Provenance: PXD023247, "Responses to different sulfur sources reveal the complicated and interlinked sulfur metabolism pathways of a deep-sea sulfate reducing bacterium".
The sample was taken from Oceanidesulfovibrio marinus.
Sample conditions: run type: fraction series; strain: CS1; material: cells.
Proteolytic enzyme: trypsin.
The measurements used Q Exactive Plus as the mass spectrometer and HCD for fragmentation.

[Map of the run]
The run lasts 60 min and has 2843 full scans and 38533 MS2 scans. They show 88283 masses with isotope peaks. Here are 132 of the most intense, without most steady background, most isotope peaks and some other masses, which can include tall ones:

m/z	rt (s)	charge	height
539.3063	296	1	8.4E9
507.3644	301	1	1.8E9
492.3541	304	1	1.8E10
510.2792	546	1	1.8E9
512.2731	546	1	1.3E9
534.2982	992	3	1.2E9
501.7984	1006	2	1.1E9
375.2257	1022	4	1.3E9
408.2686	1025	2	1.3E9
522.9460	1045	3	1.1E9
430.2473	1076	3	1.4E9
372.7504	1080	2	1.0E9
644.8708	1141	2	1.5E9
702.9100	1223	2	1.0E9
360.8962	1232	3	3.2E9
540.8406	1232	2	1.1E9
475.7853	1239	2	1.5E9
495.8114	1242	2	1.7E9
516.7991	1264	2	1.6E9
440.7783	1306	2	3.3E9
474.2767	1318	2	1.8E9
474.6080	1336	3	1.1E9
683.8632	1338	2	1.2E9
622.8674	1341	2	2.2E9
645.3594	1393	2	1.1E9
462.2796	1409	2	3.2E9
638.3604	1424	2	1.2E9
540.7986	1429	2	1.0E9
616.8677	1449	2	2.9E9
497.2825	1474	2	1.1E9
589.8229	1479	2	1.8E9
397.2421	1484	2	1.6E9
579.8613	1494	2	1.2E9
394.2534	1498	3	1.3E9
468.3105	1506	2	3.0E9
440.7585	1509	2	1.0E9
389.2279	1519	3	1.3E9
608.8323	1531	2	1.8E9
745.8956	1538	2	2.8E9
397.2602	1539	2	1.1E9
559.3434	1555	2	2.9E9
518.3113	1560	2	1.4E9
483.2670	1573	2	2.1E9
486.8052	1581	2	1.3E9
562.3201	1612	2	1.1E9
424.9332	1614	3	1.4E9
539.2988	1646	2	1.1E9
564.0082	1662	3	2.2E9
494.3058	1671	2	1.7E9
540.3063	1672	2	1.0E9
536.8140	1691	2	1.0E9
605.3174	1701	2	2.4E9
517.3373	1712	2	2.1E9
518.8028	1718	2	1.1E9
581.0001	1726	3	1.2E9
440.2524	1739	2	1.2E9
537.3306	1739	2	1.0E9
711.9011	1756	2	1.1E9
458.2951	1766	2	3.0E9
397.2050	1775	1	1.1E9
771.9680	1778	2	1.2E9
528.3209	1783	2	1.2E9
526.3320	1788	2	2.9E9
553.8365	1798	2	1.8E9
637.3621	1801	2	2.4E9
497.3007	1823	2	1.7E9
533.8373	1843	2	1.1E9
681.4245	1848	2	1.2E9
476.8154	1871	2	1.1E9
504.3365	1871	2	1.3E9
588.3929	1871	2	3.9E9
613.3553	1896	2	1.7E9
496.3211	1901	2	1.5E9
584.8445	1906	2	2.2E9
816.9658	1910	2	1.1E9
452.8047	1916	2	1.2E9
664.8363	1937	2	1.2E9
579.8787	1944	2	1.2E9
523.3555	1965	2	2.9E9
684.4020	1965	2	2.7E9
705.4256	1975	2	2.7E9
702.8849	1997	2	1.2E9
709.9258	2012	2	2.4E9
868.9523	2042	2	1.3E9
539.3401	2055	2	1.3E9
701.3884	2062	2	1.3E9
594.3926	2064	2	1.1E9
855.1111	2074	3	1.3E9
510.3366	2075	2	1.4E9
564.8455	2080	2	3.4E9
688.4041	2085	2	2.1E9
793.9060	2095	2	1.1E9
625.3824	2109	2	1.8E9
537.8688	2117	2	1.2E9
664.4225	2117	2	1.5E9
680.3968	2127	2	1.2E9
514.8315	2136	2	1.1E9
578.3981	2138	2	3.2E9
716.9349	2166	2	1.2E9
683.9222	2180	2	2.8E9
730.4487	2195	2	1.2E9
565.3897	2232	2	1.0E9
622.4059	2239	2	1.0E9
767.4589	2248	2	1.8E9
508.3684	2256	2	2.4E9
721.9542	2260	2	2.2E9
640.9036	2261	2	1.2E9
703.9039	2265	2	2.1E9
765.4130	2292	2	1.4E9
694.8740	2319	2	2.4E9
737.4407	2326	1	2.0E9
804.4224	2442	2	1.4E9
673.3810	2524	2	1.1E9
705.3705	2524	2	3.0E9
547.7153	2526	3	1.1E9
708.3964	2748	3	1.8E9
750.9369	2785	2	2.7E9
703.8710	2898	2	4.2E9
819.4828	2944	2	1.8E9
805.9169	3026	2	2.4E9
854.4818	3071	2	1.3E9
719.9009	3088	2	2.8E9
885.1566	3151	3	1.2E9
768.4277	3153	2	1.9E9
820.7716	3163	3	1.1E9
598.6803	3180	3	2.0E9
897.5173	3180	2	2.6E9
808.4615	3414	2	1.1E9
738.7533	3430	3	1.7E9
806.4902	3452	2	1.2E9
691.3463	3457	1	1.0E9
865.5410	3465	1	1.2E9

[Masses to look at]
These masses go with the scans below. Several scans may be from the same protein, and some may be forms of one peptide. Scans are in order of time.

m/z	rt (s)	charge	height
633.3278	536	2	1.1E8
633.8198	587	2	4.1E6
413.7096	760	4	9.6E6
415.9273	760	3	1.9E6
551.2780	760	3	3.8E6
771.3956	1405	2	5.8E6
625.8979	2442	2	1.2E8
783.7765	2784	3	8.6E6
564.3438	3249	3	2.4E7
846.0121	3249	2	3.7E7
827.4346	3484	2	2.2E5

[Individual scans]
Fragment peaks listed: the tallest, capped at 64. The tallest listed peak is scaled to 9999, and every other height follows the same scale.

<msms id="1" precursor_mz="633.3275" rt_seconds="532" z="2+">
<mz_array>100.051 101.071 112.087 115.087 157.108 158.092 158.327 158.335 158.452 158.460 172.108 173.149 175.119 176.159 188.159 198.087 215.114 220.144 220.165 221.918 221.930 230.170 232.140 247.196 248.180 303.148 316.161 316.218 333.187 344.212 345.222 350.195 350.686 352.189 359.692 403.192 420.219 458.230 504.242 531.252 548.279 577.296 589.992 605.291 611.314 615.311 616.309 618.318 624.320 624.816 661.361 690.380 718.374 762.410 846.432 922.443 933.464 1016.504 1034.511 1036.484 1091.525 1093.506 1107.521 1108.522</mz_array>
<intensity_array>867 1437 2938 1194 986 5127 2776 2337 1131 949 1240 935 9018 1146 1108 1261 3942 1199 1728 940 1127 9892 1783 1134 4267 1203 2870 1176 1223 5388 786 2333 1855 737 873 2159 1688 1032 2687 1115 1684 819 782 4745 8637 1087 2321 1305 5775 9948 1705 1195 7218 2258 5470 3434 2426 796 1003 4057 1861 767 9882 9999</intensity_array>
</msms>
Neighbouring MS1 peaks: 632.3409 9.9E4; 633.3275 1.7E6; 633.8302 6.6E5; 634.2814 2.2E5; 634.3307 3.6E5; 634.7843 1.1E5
Assignment: [+229.1629]-NC[+57.0215]TIQSTGR (0.99)
Source protein: biotin carboxylase (DQK91_13285, A0A6P1ZGI6)
Annotation: y_1+ = 175.119; y_2+ = 232.140; y_3+ = 333.187; y_4+ = 420.219; y_5+ = 548.279; y_6+ = 661.361; y_7+ = 762.410; y_8+ = 922.443; b_1+ = 344.212; b_2+ = 504.242; b_3+ = 605.291; b_4+ = 718.374; b_5+ = 846.432; b_6+ = 933.464; b_7+ = 1034.511; b_8+ = 1091.525; y_1-H2O+ = 157.108; y_1-NH3+ = 158.092; y_2-NH3+ = 215.114; y_3-NH3+ = 316.161; y_4-NH3+ = 403.192; y_5-NH3+ = 531.252; b_7-H2O+ = 1016.504; a_1+ = 316.218; a_3+ = 577.296; a_4+ = 690.380; p-H2O++ = 624.320; p-NH3++ = 624.816; immonium Q = 101.071; immonium R-NH3 = 112.087; whole tag = 230.170

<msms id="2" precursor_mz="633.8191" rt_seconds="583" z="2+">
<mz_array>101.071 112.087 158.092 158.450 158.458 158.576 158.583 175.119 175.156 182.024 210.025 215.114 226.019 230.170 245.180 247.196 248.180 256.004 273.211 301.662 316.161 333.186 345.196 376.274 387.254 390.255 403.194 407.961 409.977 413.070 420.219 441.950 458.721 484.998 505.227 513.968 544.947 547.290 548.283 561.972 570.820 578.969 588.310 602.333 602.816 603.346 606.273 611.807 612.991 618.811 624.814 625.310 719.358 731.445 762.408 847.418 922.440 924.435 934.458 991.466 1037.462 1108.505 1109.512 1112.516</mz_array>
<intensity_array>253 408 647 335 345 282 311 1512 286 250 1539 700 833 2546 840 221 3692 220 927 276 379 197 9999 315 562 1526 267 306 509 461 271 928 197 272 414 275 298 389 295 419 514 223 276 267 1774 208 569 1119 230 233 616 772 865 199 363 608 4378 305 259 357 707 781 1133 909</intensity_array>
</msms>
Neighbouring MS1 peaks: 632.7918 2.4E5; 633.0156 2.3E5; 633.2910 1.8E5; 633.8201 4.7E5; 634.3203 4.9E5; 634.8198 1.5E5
Relative to scan 1, this peptide measures about 0.98 Da heavier. Shared peaks include that scan's y_1+, y_3+, y_4+, y_5+, y_7+ and y_8+. Moved by the same mass: that scan's b_1+ to 345.196, b_2+ to 505.227, b_3+ to 606.273, b_4+ to 719.358, b_5+ to 847.418.
Assignment: [+229.1629]-N[+0.9840]C[+57.0215]TIQSTGR (0.99)
Source protein: biotin carboxylase (DQK91_13285, A0A6P1ZGI6)
Annotation: y_1+ = 175.119; y_3+ = 333.186; y_4+ = 420.219; y_5+ = 548.283; y_7+ = 762.408; y_8+ = 922.440; b_1+ = 345.196; b_2+ = 505.227; b_3+ = 606.273; b_4+ = 719.358; b_5+ = 847.418; y_1-NH3+ = 158.092; y_2-NH3+ = 215.114; y_3-NH3+ = 316.161; y_4-NH3+ = 403.194; p-H2O++ = 624.814; p-NH3++ = 625.310; immonium Q = 101.071; immonium R-NH3 = 112.087; whole tag = 230.170

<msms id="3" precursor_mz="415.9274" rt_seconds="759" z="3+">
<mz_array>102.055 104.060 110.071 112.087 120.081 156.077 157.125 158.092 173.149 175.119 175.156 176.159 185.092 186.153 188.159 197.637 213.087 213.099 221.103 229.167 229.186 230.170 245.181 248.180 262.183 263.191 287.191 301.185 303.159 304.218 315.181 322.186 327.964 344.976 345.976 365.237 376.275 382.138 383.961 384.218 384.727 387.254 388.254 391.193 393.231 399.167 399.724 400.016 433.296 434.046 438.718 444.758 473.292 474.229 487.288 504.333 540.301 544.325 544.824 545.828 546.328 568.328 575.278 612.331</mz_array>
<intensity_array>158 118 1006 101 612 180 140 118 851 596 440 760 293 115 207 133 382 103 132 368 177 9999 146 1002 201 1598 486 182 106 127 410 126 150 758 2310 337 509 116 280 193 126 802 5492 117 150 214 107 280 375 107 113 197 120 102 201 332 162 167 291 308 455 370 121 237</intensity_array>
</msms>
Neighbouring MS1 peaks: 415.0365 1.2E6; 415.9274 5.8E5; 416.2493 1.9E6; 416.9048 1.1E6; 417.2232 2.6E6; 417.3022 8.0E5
Assignment: [+229.1629]-RNELAGK[+229.1629] (0.90)
Source protein: pre-crRNA processing endonuclease (cas5c, A0ABX6NI09)
Annotation: y_1+ = 376.275; y_2+ = 433.296; y_3+ = 504.333; b_3++ = 315.181; b_3-NH3+ = 612.331; immonium E = 102.055; immonium R-NH3 = 112.087; whole tag = 230.170

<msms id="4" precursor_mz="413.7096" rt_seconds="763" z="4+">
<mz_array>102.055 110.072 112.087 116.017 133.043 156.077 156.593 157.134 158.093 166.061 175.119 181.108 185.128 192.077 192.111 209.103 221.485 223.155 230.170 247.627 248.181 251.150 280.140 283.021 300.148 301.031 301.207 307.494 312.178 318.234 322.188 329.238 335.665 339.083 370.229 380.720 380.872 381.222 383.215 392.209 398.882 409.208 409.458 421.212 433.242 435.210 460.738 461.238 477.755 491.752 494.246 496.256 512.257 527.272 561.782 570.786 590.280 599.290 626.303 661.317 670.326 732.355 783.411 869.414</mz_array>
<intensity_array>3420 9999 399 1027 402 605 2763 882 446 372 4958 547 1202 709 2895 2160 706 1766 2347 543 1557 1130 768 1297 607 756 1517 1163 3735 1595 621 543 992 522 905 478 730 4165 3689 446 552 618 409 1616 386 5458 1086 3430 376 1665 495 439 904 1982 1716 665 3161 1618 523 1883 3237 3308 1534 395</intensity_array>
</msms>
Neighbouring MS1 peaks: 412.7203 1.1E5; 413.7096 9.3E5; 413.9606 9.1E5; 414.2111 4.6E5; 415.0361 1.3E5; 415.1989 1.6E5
Assignment: [+229.1629]-AC[+57.0215]EAAHIASEAHR (0.99)
Source protein: Bifunctional protein FolD (folD, A0ABX6NIS6)
Annotation: y_1+ = 175.119; y_2+ = 312.178; y_2++ = 156.593; y_3+ = 383.215; y_3++ = 192.111; y_4+ = 512.257; y_5+ = 599.290; y_5++ = 300.148; y_6+ = 670.326; y_6++ = 335.665; y_7+ = 783.411; y_7++ = 392.209; y_8++ = 460.738; y_8+++ = 307.494; y_9++ = 496.256; b_1+ = 301.207; b_2+ = 461.238; b_3+ = 590.280; b_4+ = 661.317; b_5+ = 732.355; b_6+ = 869.414; b_6++ = 435.210; b_7++ = 491.752; b_8++ = 527.272; b_9++ = 570.786; y_1-NH3+ = 158.093; y_4-H2O+ = 494.246; y_4-H2O++ = 247.627; b_9-H2O++ = 561.782; b_10-H2O++ = 626.303; a_2+ = 433.242; p-H2O++++ = 409.208; internal IA-CO = 157.134; internal AH-CO = 181.108; internal IA = 185.128; internal AH = 209.103; internal HI-CO = 223.155; internal HI = 251.150; internal AAH = 280.140; internal AHI = 322.188; immonium E = 102.055; immonium H = 110.072; immonium R-NH3 = 112.087; immonium C(cam) = 133.043; whole tag = 230.170; p-H2O++++ isotope = 409.458

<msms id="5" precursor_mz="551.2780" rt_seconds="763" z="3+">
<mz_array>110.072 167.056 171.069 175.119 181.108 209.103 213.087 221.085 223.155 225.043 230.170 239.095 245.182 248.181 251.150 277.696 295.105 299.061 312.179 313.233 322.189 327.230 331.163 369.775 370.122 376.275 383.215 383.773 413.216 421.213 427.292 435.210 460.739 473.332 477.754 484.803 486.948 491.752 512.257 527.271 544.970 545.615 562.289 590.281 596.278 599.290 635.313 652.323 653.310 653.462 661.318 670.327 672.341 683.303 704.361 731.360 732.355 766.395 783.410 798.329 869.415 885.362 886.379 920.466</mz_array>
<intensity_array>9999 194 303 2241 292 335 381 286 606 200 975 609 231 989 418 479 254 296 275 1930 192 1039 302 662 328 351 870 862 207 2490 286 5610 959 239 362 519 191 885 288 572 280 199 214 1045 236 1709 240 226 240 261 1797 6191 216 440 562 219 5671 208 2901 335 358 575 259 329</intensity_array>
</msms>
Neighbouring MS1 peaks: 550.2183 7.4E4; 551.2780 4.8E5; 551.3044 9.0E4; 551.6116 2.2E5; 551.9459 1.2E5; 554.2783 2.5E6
The same neutral mass as scan 4, in a different charge state and at about the same time. The peaks in common include that scan's y_1+, y_2+, y_3+, y_4+, y_5+, y_6+, y_7+ and y_8++.
Assignment: [+229.1629]-AC[+57.0215]EAAHIASEAHR (0.99)
Source protein: Bifunctional protein FolD (folD, A0ABX6NIS6)
Annotation: y_1+ = 175.119; y_2+ = 312.179; y_3+ = 383.215; y_4+ = 512.257; y_5+ = 599.290; y_6+ = 670.327; y_7+ = 783.410; y_8+ = 920.466; y_8++ = 460.739; b_3+ = 590.281; b_4+ = 661.318; b_5+ = 732.355; b_6+ = 869.415; b_6++ = 435.210; b_7++ = 491.752; b_8++ = 527.271; b_10++ = 635.313; a_3+ = 562.289; a_5+ = 704.361; internal AH-CO = 181.108; internal AH = 209.103; internal HI-CO = 223.155; internal HI = 251.150; internal AHI = 322.189; immonium H = 110.072; whole tag = 230.170

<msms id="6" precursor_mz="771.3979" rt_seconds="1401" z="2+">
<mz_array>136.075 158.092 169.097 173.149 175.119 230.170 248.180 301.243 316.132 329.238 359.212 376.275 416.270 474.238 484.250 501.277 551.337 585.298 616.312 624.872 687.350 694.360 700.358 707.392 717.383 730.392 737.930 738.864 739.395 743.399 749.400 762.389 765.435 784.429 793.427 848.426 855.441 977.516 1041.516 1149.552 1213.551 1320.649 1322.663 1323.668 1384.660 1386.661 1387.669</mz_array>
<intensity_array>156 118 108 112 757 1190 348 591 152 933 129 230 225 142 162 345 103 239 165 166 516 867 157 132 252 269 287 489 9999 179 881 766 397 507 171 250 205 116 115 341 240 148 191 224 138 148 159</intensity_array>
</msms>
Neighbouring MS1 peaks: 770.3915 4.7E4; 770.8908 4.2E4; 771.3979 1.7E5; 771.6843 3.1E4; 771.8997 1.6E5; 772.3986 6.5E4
Assignment: [+229.1629]-VSYDVM[+15.9949]TPSAAR (0.99)
Source protein: pre-crRNA processing endonuclease (cas5c, A0ABX6NI09)
Annotation: y_1+ = 175.119; y_5+ = 501.277; y_8+ = 848.426; y_11+ = 1213.551; b_1+ = 329.238; b_2+ = 416.270; b_4+ = 694.360; b_5+ = 793.427; b_7+ = 1041.516; y_1-NH3+ = 158.092; y_5-NH3+ = 484.250; y_6-NH3+ = 585.298; y_8-CH4SO+ = 784.429; y_11-CH4SO+ = 1149.552; b_7-CH4SO+ = 977.516; a_1+ = 301.243; a_3+ = 551.337; a_5+ = 765.435; p-CH4SO++ = 739.395; p-H2O++ = 762.389; immonium Y = 136.075; whole tag = 230.170

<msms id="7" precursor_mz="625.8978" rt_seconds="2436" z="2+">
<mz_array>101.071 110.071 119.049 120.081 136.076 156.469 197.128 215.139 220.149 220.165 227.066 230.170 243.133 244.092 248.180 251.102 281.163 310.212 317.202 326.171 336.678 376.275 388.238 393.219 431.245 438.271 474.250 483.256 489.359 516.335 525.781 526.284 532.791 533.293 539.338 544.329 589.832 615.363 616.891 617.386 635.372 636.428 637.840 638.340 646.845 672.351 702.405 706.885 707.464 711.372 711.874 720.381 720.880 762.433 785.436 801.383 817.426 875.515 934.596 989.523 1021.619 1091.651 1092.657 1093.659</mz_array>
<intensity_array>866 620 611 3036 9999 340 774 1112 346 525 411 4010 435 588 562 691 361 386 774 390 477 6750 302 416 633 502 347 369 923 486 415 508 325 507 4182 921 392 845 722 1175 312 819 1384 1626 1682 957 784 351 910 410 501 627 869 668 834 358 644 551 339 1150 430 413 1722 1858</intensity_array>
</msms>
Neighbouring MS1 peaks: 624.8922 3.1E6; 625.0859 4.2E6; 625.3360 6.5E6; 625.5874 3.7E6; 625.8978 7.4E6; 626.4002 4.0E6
Assignment: [+229.1629]-SNLAFLK[+229.1629] (0.99)
Source protein: biotin carboxylase (DQK91_13285, A0A6P1ZGI6)
Annotation: y_1+ = 376.275; y_2+ = 489.359; y_3+ = 636.428; y_4+ = 707.464; y_6+ = 934.596; b_1+ = 317.202; b_2+ = 431.245; b_3+ = 544.329; b_4+ = 615.363; b_5+ = 762.433; b_6+ = 875.515; a_3+ = 516.335; p-H2O++ = 616.891; p-NH3++ = 617.386; immonium F = 120.081; whole tag = 230.170

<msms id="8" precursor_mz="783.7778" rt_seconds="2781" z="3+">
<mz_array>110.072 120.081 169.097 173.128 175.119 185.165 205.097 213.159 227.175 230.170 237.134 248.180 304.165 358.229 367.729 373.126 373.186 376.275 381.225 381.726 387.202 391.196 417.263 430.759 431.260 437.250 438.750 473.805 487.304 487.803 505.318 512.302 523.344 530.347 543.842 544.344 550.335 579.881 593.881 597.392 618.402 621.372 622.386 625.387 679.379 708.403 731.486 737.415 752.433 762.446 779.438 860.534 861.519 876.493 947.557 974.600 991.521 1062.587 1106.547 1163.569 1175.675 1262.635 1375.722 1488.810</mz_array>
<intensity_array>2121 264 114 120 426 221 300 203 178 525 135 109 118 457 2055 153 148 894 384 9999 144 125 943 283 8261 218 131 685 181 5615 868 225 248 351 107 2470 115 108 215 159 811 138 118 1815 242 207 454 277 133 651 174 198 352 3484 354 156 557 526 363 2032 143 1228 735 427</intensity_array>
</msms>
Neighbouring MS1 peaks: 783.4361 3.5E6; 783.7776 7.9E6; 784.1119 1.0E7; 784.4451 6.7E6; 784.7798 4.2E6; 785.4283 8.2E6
Assignment: [+229.1629]-QPGLHVILVGDDPASAIYVR (0.99)
Source protein: Bifunctional protein FolD (folD, A0ABX6NIS6)
Annotation: y_1+ = 175.119; y_3+ = 437.250; y_4+ = 550.335; y_5+ = 621.372; y_6+ = 708.403; y_7+ = 779.438; y_8+ = 876.493; y_8++ = 438.750; y_9+ = 991.521; y_10+ = 1106.547; y_11+ = 1163.569; y_12+ = 1262.635; y_13+ = 1375.722; y_14+ = 1488.810; b_1+ = 358.229; b_3+ = 512.302; b_4+ = 625.387; b_5+ = 762.446; b_5++ = 381.726; b_6+ = 861.519; b_6++ = 431.260; b_7+ = 974.600; b_7++ = 487.803; b_8++ = 544.344; b_9++ = 593.881; b_10++ = 622.386; b_12++ = 737.415; a_4+ = 597.392; internal PA = 169.097; internal VI-CO = 185.165; internal VI = 213.159; internal IL = 227.175; internal HV = 237.134; immonium H = 110.072; whole tag = 230.170

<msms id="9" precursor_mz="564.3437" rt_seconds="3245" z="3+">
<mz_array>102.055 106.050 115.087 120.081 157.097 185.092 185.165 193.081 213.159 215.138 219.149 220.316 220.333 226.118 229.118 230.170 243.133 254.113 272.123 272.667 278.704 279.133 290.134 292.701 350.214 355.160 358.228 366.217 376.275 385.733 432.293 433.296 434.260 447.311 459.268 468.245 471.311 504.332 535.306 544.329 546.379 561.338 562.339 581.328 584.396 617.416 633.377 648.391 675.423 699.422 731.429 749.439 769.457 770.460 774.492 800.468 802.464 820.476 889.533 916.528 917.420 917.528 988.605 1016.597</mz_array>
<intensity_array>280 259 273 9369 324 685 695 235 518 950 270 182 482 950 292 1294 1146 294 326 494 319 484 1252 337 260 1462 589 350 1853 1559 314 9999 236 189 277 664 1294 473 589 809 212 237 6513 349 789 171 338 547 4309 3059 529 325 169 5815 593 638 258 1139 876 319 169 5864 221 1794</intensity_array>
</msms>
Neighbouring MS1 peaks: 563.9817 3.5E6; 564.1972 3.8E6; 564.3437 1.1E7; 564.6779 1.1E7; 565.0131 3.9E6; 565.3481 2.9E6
Assignment: [+229.1629]-QLIDAFVLEGK[+229.1629] (0.99)
Source protein: biotin carboxylase (DQK91_13285, A0A6P1ZGI6)
Annotation: y_1+ = 376.275; y_2+ = 433.296; y_3+ = 562.339; y_4+ = 675.423; y_5+ = 774.492; b_1+ = 358.228; b_2+ = 471.311; b_3+ = 584.396; b_4+ = 699.422; b_5+ = 770.460; b_6+ = 917.528; b_7+ = 1016.597; y_3-H2O+ = 544.329; y_3-H2O++ = 272.667; a_6+ = 889.533; a_7+ = 988.605; internal VL-CO = 185.165; internal VL = 213.159; internal LE-CO = 215.138; internal ID = 229.118; internal LE = 243.133; immonium E = 102.055; immonium F = 120.081; whole tag = 230.170

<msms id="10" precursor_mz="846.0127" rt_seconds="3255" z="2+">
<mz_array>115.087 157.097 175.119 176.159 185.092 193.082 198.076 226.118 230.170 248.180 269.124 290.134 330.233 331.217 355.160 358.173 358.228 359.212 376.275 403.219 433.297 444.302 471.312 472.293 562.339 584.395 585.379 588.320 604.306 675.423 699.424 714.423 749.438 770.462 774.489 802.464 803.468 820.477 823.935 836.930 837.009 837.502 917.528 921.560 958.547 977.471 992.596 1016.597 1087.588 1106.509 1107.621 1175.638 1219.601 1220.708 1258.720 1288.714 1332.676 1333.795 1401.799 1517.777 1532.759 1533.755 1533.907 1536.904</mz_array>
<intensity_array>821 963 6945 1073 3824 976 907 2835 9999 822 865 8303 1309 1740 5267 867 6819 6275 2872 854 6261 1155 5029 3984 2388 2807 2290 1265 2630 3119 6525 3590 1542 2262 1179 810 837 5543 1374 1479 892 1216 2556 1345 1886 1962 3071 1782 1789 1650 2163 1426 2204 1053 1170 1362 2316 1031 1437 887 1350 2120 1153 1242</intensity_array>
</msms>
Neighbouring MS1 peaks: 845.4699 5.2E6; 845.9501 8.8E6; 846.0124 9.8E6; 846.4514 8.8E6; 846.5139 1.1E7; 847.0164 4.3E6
Same neutral mass as scan 9, at another charge and at about the same time. The peaks in common include that scan's b_5+, b_6+, b_7+, y_1+, y_2+, y_3+, y_4+ and y_5+.
Assignment: [+229.1629]-QLIDAFVLEGK[+229.1629] (0.99)
Source protein: biotin carboxylase (DQK91_13285, A0A6P1ZGI6)
Annotation: y_1+ = 376.275; y_2+ = 433.297; y_3+ = 562.339; y_4+ = 675.423; y_5+ = 774.489; y_6+ = 921.560; y_7+ = 992.596; y_8+ = 1107.621; y_9+ = 1220.708; y_10+ = 1333.795; b_1+ = 358.228; b_2+ = 471.312; b_3+ = 584.395; b_4+ = 699.424; b_5+ = 770.462; b_6+ = 917.528; b_7+ = 1016.597; b_9+ = 1258.720; a_1+ = 330.233; p-H2O++ = 837.009; p-NH3++ = 837.502; whole tag = 230.170
Another precursor seems to contribute: [+229.1629]-EILEMIEQTAER, charge 2, m/z 845.95; its peaks: y_1+ = 175.119; b_2+ = 472.293; b_3+ = 585.379; y_5+ = 604.306; b_4+ = 714.423; b_6+ = 958.547; y_8+ = 977.471; b_7+ = 1087.588; y_9+ = 1106.509; y_10+ = 1219.601; y_11+ = 1332.676

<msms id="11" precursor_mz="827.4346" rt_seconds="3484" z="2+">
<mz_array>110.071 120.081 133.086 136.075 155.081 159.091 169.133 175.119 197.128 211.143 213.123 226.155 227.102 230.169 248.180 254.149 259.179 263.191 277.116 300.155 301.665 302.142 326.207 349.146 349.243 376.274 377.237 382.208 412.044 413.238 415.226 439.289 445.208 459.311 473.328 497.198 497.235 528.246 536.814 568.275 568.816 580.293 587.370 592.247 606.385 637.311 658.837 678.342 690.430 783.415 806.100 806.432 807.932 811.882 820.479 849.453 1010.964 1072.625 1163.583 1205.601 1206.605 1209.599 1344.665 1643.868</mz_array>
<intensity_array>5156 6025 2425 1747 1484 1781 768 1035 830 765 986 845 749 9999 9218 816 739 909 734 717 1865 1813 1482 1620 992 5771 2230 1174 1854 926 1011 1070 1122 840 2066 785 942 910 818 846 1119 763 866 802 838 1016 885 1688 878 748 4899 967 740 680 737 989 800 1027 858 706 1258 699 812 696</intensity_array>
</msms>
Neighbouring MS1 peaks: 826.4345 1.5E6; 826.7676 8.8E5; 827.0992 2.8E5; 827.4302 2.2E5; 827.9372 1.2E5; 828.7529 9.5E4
Assignment: no peptide assigned

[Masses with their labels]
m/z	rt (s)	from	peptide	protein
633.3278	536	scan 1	[+229.1629]-NC[+57.0215]TIQSTGR	biotin carboxylase (A0A6P1ZGI6)
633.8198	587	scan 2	[+229.1629]-N[+0.9840]C[+57.0215]TIQSTGR	biotin carboxylase (A0A6P1ZGI6)
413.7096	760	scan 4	[+229.1629]-AC[+57.0215]EAAHIASEAHR	folD
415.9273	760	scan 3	[+229.1629]-RNELAGK[+229.1629]	cas5c
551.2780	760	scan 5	[+229.1629]-AC[+57.0215]EAAHIASEAHR	folD
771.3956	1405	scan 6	[+229.1629]-VSYDVM[+15.9949]TPSAAR	cas5c
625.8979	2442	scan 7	[+229.1629]-SNLAFLK[+229.1629]	biotin carboxylase (A0A6P1ZGI6)
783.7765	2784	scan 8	[+229.1629]-QPGLHVILVGDDPASAIYVR	folD
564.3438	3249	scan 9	[+229.1629]-QLIDAFVLEGK[+229.1629]	biotin carboxylase (A0A6P1ZGI6)
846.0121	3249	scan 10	[+229.1629]-QLIDAFVLEGK[+229.1629]	biotin carboxylase (A0A6P1ZGI6)
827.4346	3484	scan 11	no label	-

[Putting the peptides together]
- Scans 1, 2, 7, 9 and 10: 3 peptides of biotin carboxylase (DQK91_13285, A0A6P1ZGI6). These scans cover residues 244-252, 438-448 and 457-463 of its 472 residues.
- Scans 3 and 6: 2 peptides of pre-crRNA processing endonuclease (cas5c, A0ABX6NI09). These scans cover residues 26-37 and 69-75 of its 227 residues.
- Scans 4, 5 and 8: 2 peptides of Bifunctional protein FolD (folD, A0ABX6NIS6). These scans cover residues 31-50 and 55-67 of its 287 residues.